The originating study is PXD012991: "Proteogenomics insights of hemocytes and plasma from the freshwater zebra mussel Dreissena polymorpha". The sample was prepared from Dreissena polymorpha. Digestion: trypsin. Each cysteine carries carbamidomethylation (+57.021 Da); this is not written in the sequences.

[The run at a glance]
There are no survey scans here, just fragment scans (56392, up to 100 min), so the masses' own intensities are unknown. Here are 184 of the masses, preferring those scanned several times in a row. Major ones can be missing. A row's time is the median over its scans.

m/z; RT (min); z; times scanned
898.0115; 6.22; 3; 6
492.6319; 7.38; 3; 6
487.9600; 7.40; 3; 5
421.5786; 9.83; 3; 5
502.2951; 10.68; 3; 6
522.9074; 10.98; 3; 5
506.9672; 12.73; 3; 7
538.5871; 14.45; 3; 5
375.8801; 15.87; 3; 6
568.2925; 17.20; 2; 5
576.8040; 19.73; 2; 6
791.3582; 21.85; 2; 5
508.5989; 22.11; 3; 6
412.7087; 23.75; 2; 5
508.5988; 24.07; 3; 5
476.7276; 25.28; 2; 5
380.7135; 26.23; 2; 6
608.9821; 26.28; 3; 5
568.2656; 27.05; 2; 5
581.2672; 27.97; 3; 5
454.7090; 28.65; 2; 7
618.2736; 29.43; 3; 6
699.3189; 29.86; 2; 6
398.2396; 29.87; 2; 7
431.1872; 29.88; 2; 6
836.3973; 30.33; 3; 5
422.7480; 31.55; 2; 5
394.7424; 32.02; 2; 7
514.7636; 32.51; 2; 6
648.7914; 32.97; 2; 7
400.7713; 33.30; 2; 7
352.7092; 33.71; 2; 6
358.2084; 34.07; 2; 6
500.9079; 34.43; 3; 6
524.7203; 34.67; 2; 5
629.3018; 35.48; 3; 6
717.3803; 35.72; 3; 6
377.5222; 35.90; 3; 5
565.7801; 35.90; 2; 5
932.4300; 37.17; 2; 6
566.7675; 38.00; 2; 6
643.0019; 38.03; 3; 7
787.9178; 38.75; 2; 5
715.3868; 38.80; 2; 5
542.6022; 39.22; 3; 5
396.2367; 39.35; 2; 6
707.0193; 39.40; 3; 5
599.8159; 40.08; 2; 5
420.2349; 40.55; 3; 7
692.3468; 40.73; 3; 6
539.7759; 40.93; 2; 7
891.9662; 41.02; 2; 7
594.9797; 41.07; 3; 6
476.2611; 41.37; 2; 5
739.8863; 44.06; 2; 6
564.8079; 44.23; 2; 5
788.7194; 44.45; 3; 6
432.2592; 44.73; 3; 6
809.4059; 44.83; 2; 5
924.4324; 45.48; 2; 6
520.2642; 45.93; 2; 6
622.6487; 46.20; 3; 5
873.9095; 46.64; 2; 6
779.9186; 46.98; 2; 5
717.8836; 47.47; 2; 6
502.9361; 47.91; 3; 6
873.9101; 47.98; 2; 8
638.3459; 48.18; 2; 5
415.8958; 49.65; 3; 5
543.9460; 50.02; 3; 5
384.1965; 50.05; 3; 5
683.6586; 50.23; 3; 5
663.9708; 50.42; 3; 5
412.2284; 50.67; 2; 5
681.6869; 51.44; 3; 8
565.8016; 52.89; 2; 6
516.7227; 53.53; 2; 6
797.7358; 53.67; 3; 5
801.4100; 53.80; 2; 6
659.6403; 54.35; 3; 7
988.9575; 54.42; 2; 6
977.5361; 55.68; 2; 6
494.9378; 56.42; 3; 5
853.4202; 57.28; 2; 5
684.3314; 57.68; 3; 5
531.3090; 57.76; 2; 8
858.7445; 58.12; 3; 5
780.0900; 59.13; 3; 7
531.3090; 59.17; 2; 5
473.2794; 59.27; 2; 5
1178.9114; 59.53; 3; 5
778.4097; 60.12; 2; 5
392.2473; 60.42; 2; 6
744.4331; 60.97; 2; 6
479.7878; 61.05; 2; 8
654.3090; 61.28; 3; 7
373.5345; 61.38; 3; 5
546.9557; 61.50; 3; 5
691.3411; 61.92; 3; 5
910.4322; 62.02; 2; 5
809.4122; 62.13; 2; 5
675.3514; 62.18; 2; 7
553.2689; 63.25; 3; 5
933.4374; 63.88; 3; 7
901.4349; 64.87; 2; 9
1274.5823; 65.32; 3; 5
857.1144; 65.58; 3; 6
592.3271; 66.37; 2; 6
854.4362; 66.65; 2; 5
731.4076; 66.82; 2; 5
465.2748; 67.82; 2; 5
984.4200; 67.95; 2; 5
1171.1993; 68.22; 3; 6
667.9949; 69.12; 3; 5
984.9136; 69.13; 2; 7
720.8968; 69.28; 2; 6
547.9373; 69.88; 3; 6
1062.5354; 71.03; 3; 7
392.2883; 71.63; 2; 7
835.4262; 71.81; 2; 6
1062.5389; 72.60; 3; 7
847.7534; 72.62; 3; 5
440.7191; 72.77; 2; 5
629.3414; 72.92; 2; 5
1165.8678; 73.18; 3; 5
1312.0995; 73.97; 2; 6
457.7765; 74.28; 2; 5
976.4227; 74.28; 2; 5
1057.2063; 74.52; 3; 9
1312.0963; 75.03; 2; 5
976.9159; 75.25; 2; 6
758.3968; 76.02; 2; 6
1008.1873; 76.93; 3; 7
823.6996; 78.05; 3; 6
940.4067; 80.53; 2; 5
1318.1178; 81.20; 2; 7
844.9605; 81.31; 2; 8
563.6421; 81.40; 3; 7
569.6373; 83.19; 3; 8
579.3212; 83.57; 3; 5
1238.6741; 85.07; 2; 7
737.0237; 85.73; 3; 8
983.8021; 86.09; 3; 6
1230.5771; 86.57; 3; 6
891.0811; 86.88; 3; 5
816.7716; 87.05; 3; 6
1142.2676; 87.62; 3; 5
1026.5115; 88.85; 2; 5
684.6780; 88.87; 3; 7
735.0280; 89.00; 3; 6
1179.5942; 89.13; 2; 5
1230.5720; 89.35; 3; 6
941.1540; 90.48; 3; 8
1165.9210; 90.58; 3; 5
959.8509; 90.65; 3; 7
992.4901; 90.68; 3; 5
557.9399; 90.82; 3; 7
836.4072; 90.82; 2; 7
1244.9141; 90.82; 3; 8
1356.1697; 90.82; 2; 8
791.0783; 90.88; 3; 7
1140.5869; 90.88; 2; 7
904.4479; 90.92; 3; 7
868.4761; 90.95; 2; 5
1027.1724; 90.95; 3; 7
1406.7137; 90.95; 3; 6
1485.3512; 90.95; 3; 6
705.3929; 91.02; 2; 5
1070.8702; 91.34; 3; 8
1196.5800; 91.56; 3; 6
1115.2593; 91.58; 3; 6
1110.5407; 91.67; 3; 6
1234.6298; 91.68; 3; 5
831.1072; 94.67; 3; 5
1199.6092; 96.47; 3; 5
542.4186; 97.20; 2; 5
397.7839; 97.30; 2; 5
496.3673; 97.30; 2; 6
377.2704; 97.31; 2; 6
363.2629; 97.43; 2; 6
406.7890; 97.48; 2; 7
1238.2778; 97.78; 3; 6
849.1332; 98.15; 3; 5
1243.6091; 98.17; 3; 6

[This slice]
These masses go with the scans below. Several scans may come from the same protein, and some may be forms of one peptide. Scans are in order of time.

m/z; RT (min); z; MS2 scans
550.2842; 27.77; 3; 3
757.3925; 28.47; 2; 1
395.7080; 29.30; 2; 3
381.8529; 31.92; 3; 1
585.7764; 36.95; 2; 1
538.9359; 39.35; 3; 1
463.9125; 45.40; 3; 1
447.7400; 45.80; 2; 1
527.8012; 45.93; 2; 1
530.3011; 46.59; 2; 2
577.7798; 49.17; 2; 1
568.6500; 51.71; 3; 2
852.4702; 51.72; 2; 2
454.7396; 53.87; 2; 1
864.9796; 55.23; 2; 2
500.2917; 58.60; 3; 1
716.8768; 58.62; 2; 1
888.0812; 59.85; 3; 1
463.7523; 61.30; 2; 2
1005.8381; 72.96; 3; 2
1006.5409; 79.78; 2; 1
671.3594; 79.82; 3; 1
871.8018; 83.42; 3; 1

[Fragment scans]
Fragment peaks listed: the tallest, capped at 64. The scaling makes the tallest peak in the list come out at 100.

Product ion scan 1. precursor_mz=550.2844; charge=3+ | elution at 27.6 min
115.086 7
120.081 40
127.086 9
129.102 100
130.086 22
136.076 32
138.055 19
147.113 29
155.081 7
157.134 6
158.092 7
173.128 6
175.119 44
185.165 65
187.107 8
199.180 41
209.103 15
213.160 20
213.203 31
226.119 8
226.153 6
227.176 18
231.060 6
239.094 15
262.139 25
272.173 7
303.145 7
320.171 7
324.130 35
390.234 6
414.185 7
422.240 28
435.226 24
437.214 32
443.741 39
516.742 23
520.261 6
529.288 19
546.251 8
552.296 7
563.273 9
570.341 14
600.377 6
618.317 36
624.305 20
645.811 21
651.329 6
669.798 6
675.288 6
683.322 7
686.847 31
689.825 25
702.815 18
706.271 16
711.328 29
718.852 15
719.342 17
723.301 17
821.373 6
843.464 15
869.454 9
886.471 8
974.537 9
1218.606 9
Peak identities:
| m/z | ion |
|---|---|
| 147.113 | y1 +K |
| 262.139 | y2 +D |
| 390.234 | y3 +K |
| 600.377 | y5 +PI |
| 974.537 | y8 +SMR |
| 552.296 | y9++ +E |
| 1218.606 | y10 +D |
| 683.322 | y11++ +M(+15.99) |
| 718.852 | y12++ +A |
| 213.160 | b2 +VL |
| 546.251 | b5 +AM(+15.99)D |
| 675.288 | b6 +E |
| 129.102 | y1-H2O |
| 130.086 | y1-NH3 |
| 187.107 | y3-NH3++ |
| 651.329 | y11-CH4SO++ |
| 686.847 | y12-CH4SO++ |
| 185.165 | a2 |
Peptide call: VLAM(+15.99)DESMRPIKDK (99%)

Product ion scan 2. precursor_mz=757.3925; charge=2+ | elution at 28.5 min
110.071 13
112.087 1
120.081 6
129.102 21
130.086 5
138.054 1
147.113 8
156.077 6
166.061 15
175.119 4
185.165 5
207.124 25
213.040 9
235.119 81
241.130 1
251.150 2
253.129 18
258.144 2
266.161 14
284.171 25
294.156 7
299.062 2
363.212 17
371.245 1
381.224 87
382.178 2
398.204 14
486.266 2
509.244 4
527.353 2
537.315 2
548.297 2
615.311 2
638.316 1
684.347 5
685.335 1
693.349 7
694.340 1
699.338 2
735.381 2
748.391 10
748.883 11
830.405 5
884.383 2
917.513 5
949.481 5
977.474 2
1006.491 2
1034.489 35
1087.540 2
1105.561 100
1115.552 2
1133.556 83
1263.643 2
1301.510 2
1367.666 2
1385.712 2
Peak identities:
| m/z | ion |
|---|---|
| 147.113 | y1 +K |
| 284.171 | y2 +H |
| 381.224 | y3 +P |
| 537.315 | y5 +GV |
| 486.266 | b4 |
| 615.311 | b5 +E |
| 830.405 | b7 +TN |
| 977.474 | b8 +F |
| 1034.489 | b9 +G |
| 1133.556 | b10 +V |
| 1367.666 | b12 +PH |
| 129.102 | y1-H2O |
| 130.086 | y1-NH3 |
| 266.161 | y2-H2O |
| 363.212 | y3-H2O |
| 1115.552 | b10-H2O |
| 1006.491 | a9 |
| 1105.561 | a10 |
| 748.391 | precursor-H2O++ |
| 748.883 | precursor-NH3++ |
| 207.124 | int(PH-CO) |
| 235.119 | int(PH) |
| 110.071 | H immonium |
| 112.087 | R-NH3 immonium |
| 120.081 | F immonium |
Peptide call: LTRDETNFGVPHK (99%)

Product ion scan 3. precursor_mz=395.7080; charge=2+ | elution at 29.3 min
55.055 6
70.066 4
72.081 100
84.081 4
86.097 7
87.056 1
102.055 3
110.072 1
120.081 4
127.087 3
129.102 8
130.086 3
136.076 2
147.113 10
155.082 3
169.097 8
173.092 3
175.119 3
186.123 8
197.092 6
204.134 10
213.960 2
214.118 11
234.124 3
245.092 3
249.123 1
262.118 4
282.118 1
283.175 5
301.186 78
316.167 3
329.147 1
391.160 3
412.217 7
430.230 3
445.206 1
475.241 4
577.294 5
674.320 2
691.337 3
Peak identities:
| m/z | ion |
|---|---|
| 147.113 | y1 +K |
| 204.134 | y2 +G |
| 301.186 | y3 +P |
| 430.230 | y4 +E |
| 577.294 | y5 +F |
| 691.337 | y6 +N |
| 214.118 | b2 +VN |
| 129.102 | y1-H2O |
| 130.086 | y1-NH3 |
| 283.175 | y3-H2O |
| 412.217 | y4-H2O |
| 674.320 | y6-NH3 |
| 197.092 | b2-NH3 |
| 186.123 | a2 |
| 127.087 | int(PG-CO) |
| 155.082 | int(PG) |
| 234.124 | int(NF-CO) |
| 262.118 | int(NF) |
| 391.160 | int(NFE) |
| 70.066 | P immonium |
| 72.081 | V immonium |
| 84.081 | K-NH3 immonium |
| 87.056 | N immonium |
| 102.055 | E immonium |
| 120.081 | F immonium |
Peptide call: VNFEPGK (99%)

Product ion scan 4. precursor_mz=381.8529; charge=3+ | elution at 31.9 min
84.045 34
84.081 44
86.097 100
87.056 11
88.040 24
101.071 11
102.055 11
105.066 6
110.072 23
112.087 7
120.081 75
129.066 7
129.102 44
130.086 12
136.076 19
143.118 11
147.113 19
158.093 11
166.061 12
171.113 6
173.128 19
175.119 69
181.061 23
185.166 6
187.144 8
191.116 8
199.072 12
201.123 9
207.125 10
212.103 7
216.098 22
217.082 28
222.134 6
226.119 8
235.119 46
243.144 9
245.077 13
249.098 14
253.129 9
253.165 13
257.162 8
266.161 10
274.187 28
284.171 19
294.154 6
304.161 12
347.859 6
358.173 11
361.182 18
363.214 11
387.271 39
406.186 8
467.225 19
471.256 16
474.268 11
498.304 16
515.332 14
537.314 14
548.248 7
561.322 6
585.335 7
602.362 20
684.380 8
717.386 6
Against scan 2, the neutral mass is about 370.23 Da lighter. The peaks in common include scan 2's y1, y2 and y5. Shifted by that mass: scan 2's b5 to 245.077 (b2 here).
Peak identities:
| m/z | ion |
|---|---|
| 147.113 | y1 +K |
| 284.171 | y2 +H |
| 191.116 | y3++ +P |
| 537.314 | y5 +GV |
| 684.380 | y6 +F |
| 245.077 | b2 +DE |
| 129.102 | y1-H2O |
| 130.086 | y1-NH3 |
| 266.161 | y2-H2O |
| 363.214 | y3-H2O |
| 88.040 | a1 |
| 217.082 | a2 |
| 84.045 | E-H2O immonium |
| 84.081 | K-NH3 immonium |
| 87.056 | N immonium |
| 102.055 | E immonium |
| 110.072 | H immonium |
| 120.081 | F immonium |
Peptide call: DETNFGVPHK (99%)

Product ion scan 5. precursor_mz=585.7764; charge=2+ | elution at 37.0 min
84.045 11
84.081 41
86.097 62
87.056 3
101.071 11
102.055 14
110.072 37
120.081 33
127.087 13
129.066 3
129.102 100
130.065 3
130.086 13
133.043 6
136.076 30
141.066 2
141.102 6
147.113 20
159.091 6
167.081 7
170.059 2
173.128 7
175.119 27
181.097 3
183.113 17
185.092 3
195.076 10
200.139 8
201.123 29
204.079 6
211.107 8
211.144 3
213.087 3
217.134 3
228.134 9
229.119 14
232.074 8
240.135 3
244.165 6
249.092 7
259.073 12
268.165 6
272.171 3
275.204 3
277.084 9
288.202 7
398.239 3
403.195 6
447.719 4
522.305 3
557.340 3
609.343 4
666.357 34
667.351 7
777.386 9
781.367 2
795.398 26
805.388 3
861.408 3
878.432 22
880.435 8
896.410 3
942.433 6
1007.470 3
Peak identities:
| m/z | ion |
|---|---|
| 175.119 | y1 +R |
| 288.202 | y2 +I |
| 522.305 | y4 +SF |
| 609.343 | y5 +S |
| 666.357 | y6 +G |
| 795.398 | y7 +E |
| 942.433 | y8 +M(+15.99) |
| 229.119 | b2 +VE |
| 777.386 | y7-H2O |
| 878.432 | y8-CH4SO |
| 211.107 | b2-H2O |
| 201.123 | a2 |
| 84.045 | E-H2O immonium |
| 86.097 | L/I immonium |
| 102.055 | E immonium |
| 120.081 | F immonium |
Peptide call: VEM(+15.99)EGSSFIR (99%)

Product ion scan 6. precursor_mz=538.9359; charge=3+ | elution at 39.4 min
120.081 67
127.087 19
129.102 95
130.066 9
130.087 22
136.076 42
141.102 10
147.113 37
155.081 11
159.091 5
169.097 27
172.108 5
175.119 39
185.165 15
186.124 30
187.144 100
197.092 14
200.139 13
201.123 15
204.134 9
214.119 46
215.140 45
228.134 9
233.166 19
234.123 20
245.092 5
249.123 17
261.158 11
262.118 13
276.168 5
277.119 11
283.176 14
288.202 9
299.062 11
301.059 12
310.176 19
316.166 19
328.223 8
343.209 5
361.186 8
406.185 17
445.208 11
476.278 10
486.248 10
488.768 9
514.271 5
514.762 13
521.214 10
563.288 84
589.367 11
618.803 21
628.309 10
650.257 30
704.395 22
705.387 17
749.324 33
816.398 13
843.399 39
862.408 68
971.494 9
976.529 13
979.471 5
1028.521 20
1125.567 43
Against scan 3, this peptide measures about 824.38 Da heavier. Recurring here: that scan's b2 and y1. Shifted by that mass: that scan's y2 to 1028.521 (y9 here), y3 to 1125.567 (y10 here).
Peak identities:
| m/z | ion |
|---|---|
| 147.113 | y1 +K |
| 310.176 | y2 +Y |
| 514.271 | y4 +GF |
| 628.309 | y5 +N |
| 843.399 | y7 +SQ |
| 971.494 | y8 +K |
| 486.248 | y8++ |
| 1028.521 | y9 +G |
| 514.762 | y9++ |
| 1125.567 | y10 +P |
| 563.288 | y10++ |
| 214.119 | b2 +VN |
| 361.186 | b3 +F |
| 129.102 | y1-H2O |
| 130.087 | y1-NH3 |
| 249.123 | y4-NH3++ |
| 618.803 | y11-H2O++ |
| 197.092 | b2-NH3 |
| 186.124 | a2 |
| 283.176 | int(PGK) |
| 120.081 | F immonium |
| 136.076 | Y immonium |
Peptide call: VNFEPGKSQNGFYK (99%)

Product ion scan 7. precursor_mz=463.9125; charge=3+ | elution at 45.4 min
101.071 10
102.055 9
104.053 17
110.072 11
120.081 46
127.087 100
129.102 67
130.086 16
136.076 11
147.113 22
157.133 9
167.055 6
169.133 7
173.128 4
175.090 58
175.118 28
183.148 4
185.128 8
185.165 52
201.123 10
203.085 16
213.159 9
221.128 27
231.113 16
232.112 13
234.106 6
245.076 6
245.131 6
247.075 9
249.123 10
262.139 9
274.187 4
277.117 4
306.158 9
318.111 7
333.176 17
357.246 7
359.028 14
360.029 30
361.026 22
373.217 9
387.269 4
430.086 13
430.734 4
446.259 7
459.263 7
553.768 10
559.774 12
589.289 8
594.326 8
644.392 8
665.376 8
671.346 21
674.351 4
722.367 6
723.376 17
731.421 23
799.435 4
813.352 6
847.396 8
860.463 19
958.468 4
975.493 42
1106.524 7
Against scan 1, the neutral mass is about 259.12 Da lighter. Recurring here: scan 1's b2 and y1. Moved by the same mass, divided by the ion's charge: scan 1's y11++ to 553.768 (y9++ here), y12++ to 589.289 (y10++ here).
Peak identities:
| m/z | ion |
|---|---|
| 147.113 | y1 +K |
| 357.246 | y3 +PI |
| 644.392 | y5 +MR |
| 731.421 | y6 +S |
| 860.463 | y7 +E |
| 430.734 | y7++ |
| 975.493 | y8 +D |
| 1106.524 | y9 +M |
| 553.768 | y9++ |
| 589.289 | y10++ +A |
| 213.159 | b2 +VL |
| 129.102 | y1-H2O |
| 130.086 | y1-NH3 |
| 958.468 | y8-NH3 |
| 185.165 | a2 |
| 318.111 | int(AMD) |
| 102.055 | E immonium |
| 104.053 | M immonium |
Peptide call: VLAMDESMRPIK (99%)

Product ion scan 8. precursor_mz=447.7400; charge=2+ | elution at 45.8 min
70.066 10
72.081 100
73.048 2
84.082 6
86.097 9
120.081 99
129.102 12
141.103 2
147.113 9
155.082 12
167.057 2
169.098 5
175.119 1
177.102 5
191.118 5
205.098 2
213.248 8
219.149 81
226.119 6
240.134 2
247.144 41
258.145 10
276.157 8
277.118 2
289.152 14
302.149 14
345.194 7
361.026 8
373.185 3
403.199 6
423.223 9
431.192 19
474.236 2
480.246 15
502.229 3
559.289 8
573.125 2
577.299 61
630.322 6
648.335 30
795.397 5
Peak identities:
| m/z | ion |
|---|---|
| 147.113 | y1 +K |
| 276.157 | y2 +E |
| 423.223 | y3 +F |
| 480.246 | y4 +G |
| 577.299 | y5 +P |
| 289.152 | y5++ |
| 648.335 | y6 +A |
| 795.397 | y7 +F |
| 247.144 | b2 +VF |
| 129.102 | y1-H2O |
| 258.145 | y2-H2O |
| 559.289 | y5-H2O |
| 630.322 | y6-H2O |
| 219.149 | a2 |
| 141.103 | int(AP-CO) |
| 155.082 | int(PG) |
| 169.098 | int(AP) |
| 177.102 | int(GF-CO) |
| 205.098 | int(GF) |
| 226.119 | int(APG) |
| 277.118 | int(FE) |
| 302.149 | int(PGF) |
| 373.185 | int(FAPG) |
| 431.192 | int(PGFE) |
| 70.066 | P immonium |
| 72.081 | V immonium |
| 84.082 | K-NH3 immonium |
| 120.081 | F immonium |
Peptide call: VFAPGFEK (99%)

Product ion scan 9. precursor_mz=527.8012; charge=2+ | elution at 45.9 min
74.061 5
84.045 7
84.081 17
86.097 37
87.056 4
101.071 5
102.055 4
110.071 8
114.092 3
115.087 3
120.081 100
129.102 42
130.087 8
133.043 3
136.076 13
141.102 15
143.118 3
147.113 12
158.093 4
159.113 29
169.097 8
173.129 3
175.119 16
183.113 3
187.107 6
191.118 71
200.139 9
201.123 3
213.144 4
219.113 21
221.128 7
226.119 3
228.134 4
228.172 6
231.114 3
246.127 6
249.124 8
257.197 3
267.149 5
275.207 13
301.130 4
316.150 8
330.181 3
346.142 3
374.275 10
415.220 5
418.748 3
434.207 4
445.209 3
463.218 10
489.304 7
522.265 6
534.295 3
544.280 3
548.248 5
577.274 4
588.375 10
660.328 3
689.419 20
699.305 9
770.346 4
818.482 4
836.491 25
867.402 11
Peak identities:
| m/z | ion |
|---|---|
| 147.113 | y1 +K |
| 275.207 | y2 +K |
| 374.275 | y3 +V |
| 489.304 | y4 +D |
| 588.375 | y5 +V |
| 689.419 | y6 +T |
| 836.491 | y7 +F |
| 418.748 | y7++ |
| 219.113 | b2 +AF |
| 129.102 | y1-H2O |
| 130.087 | y1-NH3 |
| 257.197 | y2-H2O |
| 818.482 | y7-H2O |
| 191.118 | a2 |
| 173.129 | int(TV-CO) |
| 183.113 | int(TV-H2O) |
| 201.123 | int(TV) |
| 221.128 | int(FT-CO) |
| 228.172 | int(VK) |
| 231.114 | int(FT-H2O) |
| 249.124 | int(FT) |
| 316.150 | int(TVD) |
| 415.220 | int(TVDV) |
| 463.218 | int(FTVD) |
| 74.061 | T immonium |
| 84.081 | K-NH3 immonium |
| 120.081 | F immonium |
Peptide call: AFFTVDVKK (99%)

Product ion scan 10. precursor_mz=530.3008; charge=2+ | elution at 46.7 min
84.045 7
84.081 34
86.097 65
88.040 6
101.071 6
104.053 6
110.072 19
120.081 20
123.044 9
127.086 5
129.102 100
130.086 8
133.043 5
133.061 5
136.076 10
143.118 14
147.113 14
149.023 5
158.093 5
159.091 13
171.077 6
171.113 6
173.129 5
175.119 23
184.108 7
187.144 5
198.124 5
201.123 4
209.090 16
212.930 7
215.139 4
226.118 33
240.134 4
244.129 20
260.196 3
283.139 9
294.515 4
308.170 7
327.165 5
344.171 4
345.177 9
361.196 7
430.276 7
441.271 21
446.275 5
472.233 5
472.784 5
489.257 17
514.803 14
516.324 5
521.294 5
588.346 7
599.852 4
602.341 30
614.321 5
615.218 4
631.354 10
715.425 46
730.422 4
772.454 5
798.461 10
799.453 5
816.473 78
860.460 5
Peak identities:
| m/z | ion |
|---|---|
| 175.119 | y1 +R |
| 361.196 | y2 +W |
| 489.257 | y3 +Q |
| 602.341 | y4 +I |
| 715.425 | y5 +L |
| 816.473 | y6 +T |
| 472.784 | y7++ +K |
| 244.129 | b2 +DK |
| 345.177 | b3 +T |
| 158.093 | y1-NH3 |
| 344.171 | y2-NH3 |
| 472.233 | y3-NH3 |
| 798.461 | y6-H2O |
| 799.453 | y6-NH3 |
| 226.118 | b2-H2O |
| 327.165 | b3-H2O |
| 88.040 | a1 |
| 521.294 | precursor-H2O++ |
| 187.144 | int(TL-CO) |
| 215.139 | int(TL) |
| 84.045 | Q-NH3 immonium |
| 84.081 | K-NH3 immonium |
| 86.097 | L/I immonium |
| 101.071 | Q immonium |
| 159.091 | W immonium |
Peptide call: DKTLIQWR (99%)
Likely co-fragmented peptide: CTTDHISAAGQWLK/3 at m/z 529.92, with y1 147.113, y2 260.196, y3 446.275, b5 615.218, y5 631.354, y8 860.460

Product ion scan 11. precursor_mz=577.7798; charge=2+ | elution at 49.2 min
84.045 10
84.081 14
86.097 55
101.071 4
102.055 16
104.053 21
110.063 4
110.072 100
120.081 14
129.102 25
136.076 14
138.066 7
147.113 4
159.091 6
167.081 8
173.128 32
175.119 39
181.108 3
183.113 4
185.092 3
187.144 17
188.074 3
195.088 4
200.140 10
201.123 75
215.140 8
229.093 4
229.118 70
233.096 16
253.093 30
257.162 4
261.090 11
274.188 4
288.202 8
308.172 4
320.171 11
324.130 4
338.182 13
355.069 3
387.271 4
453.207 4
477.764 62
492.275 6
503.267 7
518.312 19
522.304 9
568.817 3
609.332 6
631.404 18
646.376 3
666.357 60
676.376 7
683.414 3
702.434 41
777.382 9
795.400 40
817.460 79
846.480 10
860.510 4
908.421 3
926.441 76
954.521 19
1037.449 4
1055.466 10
Against scan 5, this peptide measures about 15.99 Da lighter. Recurring here: that scan's b2, y1, y2, y4, y5, y6 and y7. Moved by the same mass: scan 5's y8 to 926.441.
Peak identities:
| m/z | ion |
|---|---|
| 175.119 | y1 +R |
| 288.202 | y2 +I |
| 522.304 | y4 +SF |
| 609.332 | y5 +S |
| 666.357 | y6 +G |
| 795.400 | y7 +E |
| 926.441 | y8 +M |
| 229.118 | b2 +VE |
| 777.382 | y7-H2O |
| 908.421 | y8-H2O |
| 201.123 | a2 |
| 233.096 | int(EM-CO) |
| 261.090 | int(EM) |
| 84.045 | E-H2O immonium |
| 86.097 | L/I immonium |
| 102.055 | E immonium |
| 104.053 | M immonium |
| 120.081 | F immonium |
Peptide call: VEMEGSSFIR (99%)

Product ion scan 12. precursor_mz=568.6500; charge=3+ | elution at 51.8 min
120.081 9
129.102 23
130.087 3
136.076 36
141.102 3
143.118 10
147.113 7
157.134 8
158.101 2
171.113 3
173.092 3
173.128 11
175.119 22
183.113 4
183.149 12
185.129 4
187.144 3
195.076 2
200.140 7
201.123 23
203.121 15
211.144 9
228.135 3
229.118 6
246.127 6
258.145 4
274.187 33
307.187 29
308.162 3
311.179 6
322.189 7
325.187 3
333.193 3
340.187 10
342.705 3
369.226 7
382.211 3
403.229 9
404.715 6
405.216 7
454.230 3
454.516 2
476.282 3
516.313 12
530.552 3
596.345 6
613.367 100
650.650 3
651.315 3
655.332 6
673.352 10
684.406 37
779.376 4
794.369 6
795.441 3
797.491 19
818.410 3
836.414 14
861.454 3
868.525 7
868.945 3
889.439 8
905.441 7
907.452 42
Peak identities:
| m/z | ion |
|---|---|
| 175.119 | y1 +R |
| 274.187 | y2 +V |
| 403.229 | y3 +E |
| 516.313 | y4 +I |
| 613.367 | y5 +P |
| 307.187 | y5++ |
| 684.406 | y6 +A |
| 342.705 | y6++ |
| 797.491 | y7 +I |
| 868.525 | y8 +A |
| 171.113 | b2 +LG |
| 228.135 | b3 +G |
| 673.352 | b7 |
| 836.414 | b8 +Y |
| 907.452 | b9 +A |
| 454.230 | b9++ |
| 596.345 | y5-NH3 |
| 818.410 | b8-H2O |
| 889.439 | b9-H2O |
| 143.118 | a2 |
| 200.140 | a3 |
| 157.134 | int(AI-CO) |
| 183.149 | int(PI-CO) |
| 185.129 | int(AI) |
| 201.123 | int(EV-CO) |
| 211.144 | int(PI) |
| 229.118 | int(EV) |
| 340.187 | int(PIE) |
| 136.076 | Y immonium |
Peptide call: LGGKSETYAIAPIEVR (99%)

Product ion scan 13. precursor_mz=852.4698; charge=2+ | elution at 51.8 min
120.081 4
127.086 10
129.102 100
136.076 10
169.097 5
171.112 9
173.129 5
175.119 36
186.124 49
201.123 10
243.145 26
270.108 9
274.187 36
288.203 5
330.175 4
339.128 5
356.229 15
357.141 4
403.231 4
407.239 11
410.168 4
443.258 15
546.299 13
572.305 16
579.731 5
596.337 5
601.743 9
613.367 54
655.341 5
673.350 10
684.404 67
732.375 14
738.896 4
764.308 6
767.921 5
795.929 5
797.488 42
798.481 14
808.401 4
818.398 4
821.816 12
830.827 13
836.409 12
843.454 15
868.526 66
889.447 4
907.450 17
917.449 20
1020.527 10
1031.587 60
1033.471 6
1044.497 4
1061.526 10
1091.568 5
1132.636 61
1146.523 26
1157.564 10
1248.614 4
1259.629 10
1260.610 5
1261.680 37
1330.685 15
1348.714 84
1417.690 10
Same neutral mass as scan 12, at another charge and at about the same time. Shared peaks include scan 12's b9, y1, y2, y3, y5, y6, y7 and y8.
Peak identities:
| m/z | ion |
|---|---|
| 175.119 | y1 +R |
| 274.187 | y2 +V |
| 403.231 | y3 +E |
| 613.367 | y5 +PI |
| 684.404 | y6 +A |
| 797.488 | y7 +I |
| 868.526 | y8 +A |
| 1031.587 | y9 +Y |
| 1132.636 | y10 +T |
| 1261.680 | y11 +E |
| 1348.714 | y12 +S |
| 738.896 | y13++ +K |
| 795.929 | y15++ +GG |
| 171.112 | b2 +LG |
| 356.229 | b4 +GK |
| 443.258 | b5 +S |
| 572.305 | b6 +E |
| 673.350 | b7 +T |
| 836.409 | b8 +Y |
| 907.450 | b9 +A |
| 1020.527 | b10 +I |
| 1091.568 | b11 +A |
| 596.337 | y5-NH3 |
| 1330.685 | y12-H2O |
| 655.341 | b7-H2O |
| 818.398 | b8-H2O |
| 889.447 | b9-H2O |
| 843.454 | precursor-H2O++ |
| 169.097 | int(AP) |
| 186.124 | int(GK) |
| 243.145 | int(GGK) |
| 330.175 | int(GGKS) |
| 136.076 | Y immonium |
Peptide call: LGGKSETYAIAPIEVR (99%)

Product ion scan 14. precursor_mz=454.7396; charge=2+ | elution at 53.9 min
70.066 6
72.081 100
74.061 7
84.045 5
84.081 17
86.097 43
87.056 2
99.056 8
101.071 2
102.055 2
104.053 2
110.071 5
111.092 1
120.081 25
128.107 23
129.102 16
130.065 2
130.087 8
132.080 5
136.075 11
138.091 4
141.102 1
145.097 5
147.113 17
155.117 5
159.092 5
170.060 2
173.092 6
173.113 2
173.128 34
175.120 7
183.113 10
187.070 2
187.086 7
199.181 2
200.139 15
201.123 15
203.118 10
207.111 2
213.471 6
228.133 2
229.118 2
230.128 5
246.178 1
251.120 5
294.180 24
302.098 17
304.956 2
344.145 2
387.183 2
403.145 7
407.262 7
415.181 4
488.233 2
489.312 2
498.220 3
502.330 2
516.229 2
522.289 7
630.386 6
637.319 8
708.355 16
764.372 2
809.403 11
Peak identities:
| m/z | ion |
|---|---|
| 147.113 | y1 +K |
| 294.180 | y2 +F |
| 407.262 | y3 +L |
| 522.289 | y4 +D |
| 637.319 | y5 +D |
| 708.355 | y6 +A |
| 809.403 | y7 +T |
| 201.123 | b2 +VT |
| 387.183 | b4 +AD |
| 129.102 | y1-H2O |
| 130.087 | y1-NH3 |
| 183.113 | b2-H2O |
| 173.128 | a2 |
| 145.097 | int(TA-CO) |
| 173.092 | int(TA) |
| 187.070 | int(AD) |
| 229.118 | int(DL) |
| 302.098 | int(ADD) |
| 344.145 | int(DDL) |
| 403.145 | int(TADD) |
| 415.181 | int(ADDL) |
| 72.081 | V immonium |
| 74.061 | T immonium |
| 84.081 | K-NH3 immonium |
| 86.097 | L/I immonium |
| 120.081 | F immonium |
Peptide call: VTADDLFK (99%)

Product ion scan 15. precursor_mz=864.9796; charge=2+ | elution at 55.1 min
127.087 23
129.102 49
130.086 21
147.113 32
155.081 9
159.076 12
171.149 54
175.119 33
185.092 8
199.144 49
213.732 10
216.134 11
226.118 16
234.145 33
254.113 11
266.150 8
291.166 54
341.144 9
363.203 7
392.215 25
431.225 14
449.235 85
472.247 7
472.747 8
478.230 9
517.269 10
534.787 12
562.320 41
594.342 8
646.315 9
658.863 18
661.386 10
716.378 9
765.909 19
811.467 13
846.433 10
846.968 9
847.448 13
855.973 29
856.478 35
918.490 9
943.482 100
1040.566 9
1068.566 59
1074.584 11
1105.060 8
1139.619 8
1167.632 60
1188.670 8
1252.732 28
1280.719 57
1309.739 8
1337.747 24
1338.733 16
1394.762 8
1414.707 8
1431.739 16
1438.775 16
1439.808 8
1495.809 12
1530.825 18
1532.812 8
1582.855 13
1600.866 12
Peak identities:
| m/z | ion |
|---|---|
| 147.113 | y1 +K |
| 234.145 | y2 +S |
| 291.166 | y3 +G |
| 392.215 | y4 +T |
| 449.235 | y5 +G |
| 562.320 | y6 +I |
| 661.386 | y7 +V |
| 918.490 | y9 +QE |
| 1074.584 | y10 +R |
| 594.342 | y11++ +L |
| 658.863 | y12++ +E |
| 1431.739 | y13 +D |
| 716.378 | y13++ |
| 1530.825 | y14 +V |
| 765.909 | y14++ |
| 199.144 | b2 +VV |
| 811.467 | b7 |
| 1068.566 | b9 +QE |
| 534.787 | b9++ |
| 1167.632 | b10 +V |
| 1280.719 | b11 +I |
| 1337.747 | b12 +G |
| 1438.775 | b13 +T |
| 1495.809 | b14 +G |
| 1582.855 | b15 +S |
| 129.102 | y1-H2O |
| 130.086 | y1-NH3 |
| 216.134 | y2-H2O |
| 431.225 | y5-H2O |
| 1414.707 | y13-NH3 |
| 171.149 | a2 |
| 1040.566 | a9 |
| 1252.732 | a11 |
| 1309.739 | a12 |
| 855.973 | precursor-H2O++ |
| 159.076 | int(GT) |
| 856.478 | precursor-H2O++ isotope |
Peptide call: VVVDELRQEVIGTGSK (99%)

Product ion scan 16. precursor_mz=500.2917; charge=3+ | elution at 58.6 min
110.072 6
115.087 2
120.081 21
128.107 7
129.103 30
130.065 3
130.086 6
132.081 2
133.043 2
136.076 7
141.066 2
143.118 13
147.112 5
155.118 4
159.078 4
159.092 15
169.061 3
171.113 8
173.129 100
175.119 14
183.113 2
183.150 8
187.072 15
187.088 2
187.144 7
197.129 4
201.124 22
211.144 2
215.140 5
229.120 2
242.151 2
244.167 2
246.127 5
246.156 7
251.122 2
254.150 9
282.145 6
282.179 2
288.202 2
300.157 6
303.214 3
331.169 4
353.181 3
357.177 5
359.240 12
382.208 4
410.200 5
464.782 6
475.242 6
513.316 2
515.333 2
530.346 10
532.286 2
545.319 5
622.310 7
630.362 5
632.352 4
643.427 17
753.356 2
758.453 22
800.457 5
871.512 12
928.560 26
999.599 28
Peak identities:
| m/z | ion |
|---|---|
| 147.112 | y1 +K |
| 303.214 | y2 +R |
| 530.346 | y4 +NI |
| 643.427 | y5 +I |
| 758.453 | y6 +D |
| 928.560 | y8 +GL |
| 464.782 | y8++ |
| 999.599 | y9 +A |
| 201.124 | b2 +TV |
| 129.103 | y1-H2O |
| 130.086 | y1-NH3 |
| 513.316 | y4-NH3 |
| 183.113 | b2-H2O |
| 173.129 | a2 |
| 143.118 | int(GI-CO) |
| 159.078 | int(EG-CO) |
| 169.061 | int(EG-H2O) |
| 171.113 | int(GI) |
| 187.072 | int(EG) |
| 229.120 | int(VE) |
| 242.151 | int(GIA) |
| 282.145 | int(EGI-H2O) |
| 300.157 | int(EGI) |
| 357.177 | int(AGLD) |
Peptide call: TVEGIAGLDINIRK (99%)

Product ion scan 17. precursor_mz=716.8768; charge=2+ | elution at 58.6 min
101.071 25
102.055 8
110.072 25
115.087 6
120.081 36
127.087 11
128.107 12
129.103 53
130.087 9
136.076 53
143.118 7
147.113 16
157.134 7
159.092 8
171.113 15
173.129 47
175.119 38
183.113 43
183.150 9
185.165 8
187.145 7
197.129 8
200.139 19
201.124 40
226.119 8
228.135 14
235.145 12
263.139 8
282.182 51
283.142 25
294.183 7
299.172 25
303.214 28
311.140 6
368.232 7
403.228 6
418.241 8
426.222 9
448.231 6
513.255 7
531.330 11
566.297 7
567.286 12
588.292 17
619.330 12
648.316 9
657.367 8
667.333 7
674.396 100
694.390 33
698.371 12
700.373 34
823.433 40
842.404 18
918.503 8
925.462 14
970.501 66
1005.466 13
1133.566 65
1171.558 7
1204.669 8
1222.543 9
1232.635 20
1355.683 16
Peak identities:
| m/z | ion |
|---|---|
| 147.113 | y1 +K |
| 303.214 | y2 +R |
| 418.241 | y3 +D |
| 531.330 | y4 +L |
| 694.390 | y5 +Y |
| 823.433 | y6 +E |
| 970.501 | y7 +F |
| 1133.566 | y8 +Y |
| 567.286 | y8++ |
| 1232.635 | y9 +V |
| 201.124 | b2 +VT |
| 129.103 | y1-H2O |
| 130.087 | y1-NH3 |
| 183.113 | b2-H2O |
| 282.182 | b3-H2O |
| 173.129 | a2 |
| 235.145 | int(VY-CO) |
| 263.139 | int(VY) |
| 283.142 | int(YF-CO) |
| 311.140 | int(YF) |
| 102.055 | E immonium |
| 120.081 | F immonium |
| 136.076 | Y immonium |
Peptide call: VTVYFEYLDRK (99%)

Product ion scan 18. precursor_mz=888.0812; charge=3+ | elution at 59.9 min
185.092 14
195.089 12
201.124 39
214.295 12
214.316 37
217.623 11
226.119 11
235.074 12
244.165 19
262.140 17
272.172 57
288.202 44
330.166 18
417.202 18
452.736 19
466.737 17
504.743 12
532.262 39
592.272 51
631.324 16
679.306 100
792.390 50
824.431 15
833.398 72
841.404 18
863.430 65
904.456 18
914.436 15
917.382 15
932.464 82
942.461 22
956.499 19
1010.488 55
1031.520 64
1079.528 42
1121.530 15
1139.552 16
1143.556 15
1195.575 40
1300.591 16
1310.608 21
Peak identities:
| m/z | ion |
|---|---|
| 262.140 | y2 +DK |
| 592.272 | y5 +GSW |
| 679.306 | y6 +S |
| 792.390 | y7 +L |
| 863.430 | y8 +A |
| 1010.488 | y9 +F |
| 1195.575 | y11 +GQ |
| 1310.608 | y12 +D |
| 195.089 | b2 +GH |
| 532.262 | b5 +SHI |
| 631.324 | b6 +V |
| 833.398 | b8 +SD |
| 417.202 | b8++ |
| 932.464 | b9 +V |
| 466.737 | b9++ |
| 1031.520 | b10 +V |
| 1121.530 | y10-NH3 |
| 914.436 | b9-H2O |
| 201.124 | int(LS) |
| 235.074 | int(M(+15.99)S) |
Peptide call: GHSHIVSDVVM(+15.99)SSDGQFALSGSWDK (99%)

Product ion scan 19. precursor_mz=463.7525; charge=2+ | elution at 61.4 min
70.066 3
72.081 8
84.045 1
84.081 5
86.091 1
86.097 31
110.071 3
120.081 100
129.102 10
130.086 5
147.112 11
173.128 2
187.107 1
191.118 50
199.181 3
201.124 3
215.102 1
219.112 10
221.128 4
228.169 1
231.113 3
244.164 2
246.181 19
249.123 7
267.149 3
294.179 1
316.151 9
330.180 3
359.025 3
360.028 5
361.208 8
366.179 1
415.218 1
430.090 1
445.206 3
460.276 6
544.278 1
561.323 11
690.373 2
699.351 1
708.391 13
Against scan 9, this peptide measures about 128.10 Da lighter. The peaks in common include that scan's b2 and y1. Shifted by that mass: that scan's y3 to 246.181 (y2 here), y4 to 361.208 (y3 here), y5 to 460.276 (y4 here), y6 to 561.323 (y5 here), y7 to 708.391 (y6 here).
Peak identities:
| m/z | ion |
|---|---|
| 147.112 | y1 +K |
| 246.181 | y2 +V |
| 361.208 | y3 +D |
| 460.276 | y4 +V |
| 561.323 | y5 +T |
| 708.391 | y6 +F |
| 219.112 | b2 +AF |
| 366.179 | b3 +F |
| 129.102 | y1-H2O |
| 130.086 | y1-NH3 |
| 228.169 | y2-H2O |
| 191.118 | a2 |
| 173.128 | int(TV-CO) |
| 187.107 | int(VD-CO) |
| 201.124 | int(TV) |
| 215.102 | int(VD) |
| 221.128 | int(FT-CO) |
| 231.113 | int(FT-H2O) |
| 249.123 | int(FT) |
| 316.151 | int(TVD) |
| 415.218 | int(TVDV) |
| 72.081 | V immonium |
| 84.081 | K-NH3 immonium |
| 120.081 | F immonium |
Peptide call: AFFTVDVK (99%)

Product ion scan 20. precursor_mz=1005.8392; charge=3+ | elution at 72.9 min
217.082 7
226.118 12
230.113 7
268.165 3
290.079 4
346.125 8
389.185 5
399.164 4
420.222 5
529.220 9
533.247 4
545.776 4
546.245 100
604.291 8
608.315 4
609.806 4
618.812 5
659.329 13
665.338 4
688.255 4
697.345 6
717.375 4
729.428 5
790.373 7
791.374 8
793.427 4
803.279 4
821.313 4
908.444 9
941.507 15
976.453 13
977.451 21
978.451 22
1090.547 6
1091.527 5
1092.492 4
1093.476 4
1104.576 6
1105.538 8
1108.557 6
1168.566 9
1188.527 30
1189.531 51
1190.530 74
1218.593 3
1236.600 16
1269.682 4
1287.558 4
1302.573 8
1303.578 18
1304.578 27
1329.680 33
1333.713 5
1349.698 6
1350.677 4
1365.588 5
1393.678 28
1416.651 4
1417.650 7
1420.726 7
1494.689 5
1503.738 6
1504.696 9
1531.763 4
Peak identities:
| m/z | ion |
|---|---|
| 420.222 | y4 |
| 793.427 | y7 +M(+15.99)IL |
| 1168.566 | y10 +YPD |
| 1393.678 | y12 +PQ |
| 697.345 | y12++ |
| 608.315 | b6 |
| 665.338 | b7 +G |
| 908.444 | b9 +GW |
| 1108.557 | b11 +VT |
| 618.812 | b12++ +Q |
| 1349.698 | b13 +I |
| 1420.726 | b14 +A |
| 729.428 | y7-CH4SO |
| 941.507 | y9-CH4SO |
| 1104.576 | y10-CH4SO |
| 1329.680 | y12-CH4SO |
| 268.165 | b3-H2O |
| 1090.547 | b11-H2O |
| 1091.527 | b11-NH3 |
| 545.776 | b11-H2O++ |
| 1218.593 | b12-H2O |
| 609.806 | b12-H2O++ |
Peptide call: ATLQGHGGWVTQIATTPQYPDM(+15.99)ILSASR (90%)
Likely co-fragmented peptide: TDECSLNPDWMIPNCR/2 at m/z 1004.42, with b2 217.082, b3 346.125, y4 546.245, y5 659.329, y6 790.373, y7 976.453, y9 1188.527, y10 1302.573

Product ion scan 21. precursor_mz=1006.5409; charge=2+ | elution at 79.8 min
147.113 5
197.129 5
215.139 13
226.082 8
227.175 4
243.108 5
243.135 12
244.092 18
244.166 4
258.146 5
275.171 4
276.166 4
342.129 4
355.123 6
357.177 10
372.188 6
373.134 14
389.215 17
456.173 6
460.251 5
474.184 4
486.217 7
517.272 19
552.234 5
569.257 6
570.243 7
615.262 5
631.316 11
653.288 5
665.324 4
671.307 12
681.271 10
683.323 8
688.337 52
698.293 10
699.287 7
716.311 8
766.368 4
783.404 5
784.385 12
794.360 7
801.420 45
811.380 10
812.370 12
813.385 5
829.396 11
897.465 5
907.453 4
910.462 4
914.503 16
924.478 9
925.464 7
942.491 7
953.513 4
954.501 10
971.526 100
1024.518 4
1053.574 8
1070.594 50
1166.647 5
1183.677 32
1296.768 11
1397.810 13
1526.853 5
Peak identities:
| m/z | ion |
|---|---|
| 147.113 | y1 +K |
| 275.171 | y2 +Q |
| 389.215 | y3 +N |
| 460.251 | y4 +A |
| 517.272 | y5 +G |
| 631.316 | y6 +N |
| 688.337 | y7 +G |
| 801.420 | y8 +L |
| 914.503 | y9 +I |
| 971.526 | y10 +G |
| 1070.594 | y11 +V |
| 1183.677 | y12 +L |
| 1296.768 | y13 +L |
| 1397.810 | y14 +T |
| 1526.853 | y15 +E |
| 243.135 | b2 +LE |
| 357.177 | b3 +N |
| 486.217 | b4 +E |
| 615.262 | b5 +E |
| 716.311 | b6 +T |
| 829.396 | b7 +L |
| 258.146 | y2-NH3 |
| 372.188 | y3-NH3 |
| 671.307 | y7-NH3 |
| 954.501 | y10-NH3 |
| 1053.574 | y11-NH3 |
| 1166.647 | y12-NH3 |
| 698.293 | b6-H2O |
| 699.287 | b6-NH3 |
| 811.380 | b7-H2O |
| 812.370 | b7-NH3 |
| 1024.518 | b9-NH3 |
| 215.139 | a2 |
| 226.082 | int(EN-H2O) |
| 227.175 | int(LL) |
| 243.108 | int(NQ) |
| 244.092 | int(EN) |
| 355.123 | int(ENE-H2O) |
| 373.134 | int(ENE) |
| 474.184 | int(NEET) |
Peptide call: LENEETLLVGILGNGANQK (99%)

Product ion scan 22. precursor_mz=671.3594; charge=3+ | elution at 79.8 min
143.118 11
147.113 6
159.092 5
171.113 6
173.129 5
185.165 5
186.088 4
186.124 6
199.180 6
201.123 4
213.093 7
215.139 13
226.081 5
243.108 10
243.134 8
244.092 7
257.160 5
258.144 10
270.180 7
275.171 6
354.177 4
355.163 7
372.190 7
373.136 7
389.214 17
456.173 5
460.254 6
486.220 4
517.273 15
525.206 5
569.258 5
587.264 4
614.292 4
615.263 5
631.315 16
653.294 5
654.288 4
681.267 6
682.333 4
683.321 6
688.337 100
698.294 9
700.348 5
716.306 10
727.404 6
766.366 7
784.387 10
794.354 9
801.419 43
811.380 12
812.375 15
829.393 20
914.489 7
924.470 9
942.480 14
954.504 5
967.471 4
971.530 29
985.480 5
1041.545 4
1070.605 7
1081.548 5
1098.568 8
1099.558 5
Same neutral mass as scan 21, at another charge and at about the same time. Shared peaks include that scan's y3, y4, y5, y6, y7, y8, y10 and y11.
Peak identities:
| m/z | ion |
|---|---|
| 147.113 | y1 +K |
| 275.171 | y2 +Q |
| 389.214 | y3 +N |
| 460.254 | y4 +A |
| 517.273 | y5 +G |
| 631.315 | y6 +N |
| 688.337 | y7 +G |
| 801.419 | y8 +L |
| 971.530 | y10 +GI |
| 1070.605 | y11 +V |
| 243.134 | b2 +LE |
| 486.220 | b4 +NE |
| 615.263 | b5 +E |
| 716.306 | b6 +T |
| 829.393 | b7 +L |
| 942.480 | b8 +L |
| 1041.545 | b9 +V |
| 1098.568 | b10 +G |
| 257.160 | y2-H2O |
| 258.144 | y2-NH3 |
| 372.190 | y3-NH3 |
| 614.292 | y6-NH3 |
| 784.387 | y8-NH3 |
| 954.504 | y10-NH3 |
| 698.294 | b6-H2O |
| 811.380 | b7-H2O |
| 924.470 | b8-H2O |
| 1081.548 | b10-NH3 |
| 215.139 | a2 |
| 587.264 | a5 |
| 143.118 | int(GI-CO) |
| 171.113 | int(GI) |
| 186.088 | int(AN) |
| 226.081 | int(EN-H2O) |
| 243.108 | int(NQ) |
| 244.092 | int(EN) |
| 270.180 | int(LVG) |
| 373.136 | int(ENE) |
Peptide call: LENEETLLVGILGNGANQK (99%)

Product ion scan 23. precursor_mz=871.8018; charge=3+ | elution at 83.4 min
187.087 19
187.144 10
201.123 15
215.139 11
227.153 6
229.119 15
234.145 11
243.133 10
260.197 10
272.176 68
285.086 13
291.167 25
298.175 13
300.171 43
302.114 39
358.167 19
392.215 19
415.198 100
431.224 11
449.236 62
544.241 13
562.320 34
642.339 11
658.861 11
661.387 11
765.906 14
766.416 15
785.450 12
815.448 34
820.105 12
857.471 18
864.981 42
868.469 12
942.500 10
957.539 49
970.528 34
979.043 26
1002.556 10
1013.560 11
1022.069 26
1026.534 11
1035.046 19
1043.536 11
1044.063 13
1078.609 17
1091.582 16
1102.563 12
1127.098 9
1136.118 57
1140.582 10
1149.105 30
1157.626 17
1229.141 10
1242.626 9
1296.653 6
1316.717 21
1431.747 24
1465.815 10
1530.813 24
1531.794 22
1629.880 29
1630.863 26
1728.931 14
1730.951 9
Relative to scan 15, the neutral mass is about 884.44 Da heavier. Shared peaks include scan 15's y4, y5, y6, y7, y12++, y13, y14 and y14++.
Peak identities:
| m/z | ion |
|---|---|
| 234.145 | y2 +SK |
| 291.167 | y3 +G |
| 392.215 | y4 +T |
| 449.236 | y5 +G |
| 562.320 | y6 +I |
| 661.387 | y7 +V |
| 1316.717 | y12 |
| 658.861 | y12++ |
| 1431.747 | y13 +D |
| 1530.813 | y14 +V |
| 765.906 | y14++ |
| 1629.880 | y15 +V |
| 815.448 | y15++ |
| 864.981 | y16++ +V |
| 979.043 | y18++ +GK(+43.01) |
| 1157.626 | y21++ +DLE |
| 300.171 | b2 +IW |
| 415.198 | b3 +D |
| 1026.534 | b17++ |
| 431.224 | y5-H2O |
| 970.528 | y18-NH3++ |
| 1035.046 | y19-NH3++ |
| 1091.582 | y20-NH3++ |
| 1149.105 | y21-NH3++ |
| 272.176 | a2 |
| 201.123 | int(DL-CO) |
| 215.139 | int(LE-CO) |
| 229.119 | int(DL) |
| 243.133 | int(LE) |
| 302.114 | int(WD) |
| 544.241 | int(WDLE) |
Peptide call: IWDLEGK(+43.01)VVVDELRQEVIGTGSK (85%)

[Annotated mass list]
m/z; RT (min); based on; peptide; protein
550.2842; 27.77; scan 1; VLAM(+15.99)DESMRPIKDK; Uncharacterized protein (A0A9D4I8P9)
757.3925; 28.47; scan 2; LTRDETNFGVPHK; Small ribosomal subunit protein RACK1 (A0A9D4LPD0)
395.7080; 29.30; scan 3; VNFEPGK; Uncharacterized protein (A0A9D4I8P9)
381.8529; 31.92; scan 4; DETNFGVPHK; Small ribosomal subunit protein RACK1 (A0A9D4LPD0)
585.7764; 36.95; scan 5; VEM(+15.99)EGSSFIR; Uncharacterized protein (A0A9D4I8P9)
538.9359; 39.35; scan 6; VNFEPGKSQNGFYK; Uncharacterized protein (A0A9D4I8P9)
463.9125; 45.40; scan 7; VLAMDESMRPIK; Uncharacterized protein (A0A9D4I8P9)
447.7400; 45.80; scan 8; VFAPGFEK; Uncharacterized protein (A0A9D4I8P9)
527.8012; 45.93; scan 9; AFFTVDVKK; Uncharacterized protein (A0A9D4I8P9)
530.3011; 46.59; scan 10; DKTLIQWR; Small ribosomal subunit protein RACK1 (A0A9D4LPD0)
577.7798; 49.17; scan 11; VEMEGSSFIR; Uncharacterized protein (A0A9D4I8P9)
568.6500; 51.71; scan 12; LGGKSETYAIAPIEVR; Uncharacterized protein (A0A9D4I8P9)
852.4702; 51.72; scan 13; LGGKSETYAIAPIEVR; Uncharacterized protein (A0A9D4I8P9)
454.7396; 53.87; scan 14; VTADDLFK; Uncharacterized protein (A0A9D4I8P9)
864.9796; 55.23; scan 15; VVVDELRQEVIGTGSK; Small ribosomal subunit protein RACK1 (A0A9D4LPD0)
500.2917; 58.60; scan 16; TVEGIAGLDINIRK; Uncharacterized protein (A0A9D4I8P9)
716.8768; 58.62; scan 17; VTVYFEYLDRK; Uncharacterized protein (A0A9D4I8P9)
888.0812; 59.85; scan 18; GHSHIVSDVVM(+15.99)SSDGQFALSGSWDK; Small ribosomal subunit protein RACK1 (A0A9D4LPD0)
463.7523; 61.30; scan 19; AFFTVDVK; Uncharacterized protein (A0A9D4I8P9)
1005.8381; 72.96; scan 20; ATLQGHGGWVTQIATTPQYPDM(+15.99)ILSASR; Small ribosomal subunit protein RACK1 (A0A9D4LPD0)
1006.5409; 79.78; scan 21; LENEETLLVGILGNGANQK; Uncharacterized protein (A0A9D4I8P9)
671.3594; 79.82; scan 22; LENEETLLVGILGNGANQK; Uncharacterized protein (A0A9D4I8P9)
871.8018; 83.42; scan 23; IWDLEGK(+43.01)VVVDELRQEVIGTGSK; Small ribosomal subunit protein RACK1 (A0A9D4LPD0)

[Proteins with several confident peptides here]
- Scans 1, 3, 5, 6, 7, 8, 9, 11, 12, 13, 14, 16, 17, 19, 21 and 22: 13 peptides of Uncharacterized protein (DPMN_187041, A0A9D4I8P9). These scans cover residues 31-60, 85-92, 150-163, 180-193, 213-228, 268-281, 304-312, 425-432 and 453-462 of its 896 residues.
- Scans 2, 4, 10, 15, 18, 20 and 23: 7 peptides of Small ribosomal subunit protein RACK1 (DPMN_025472, A0A9D4LPD0). These scans cover residues 5-53, 57-81 and 254-276 of its 314 residues.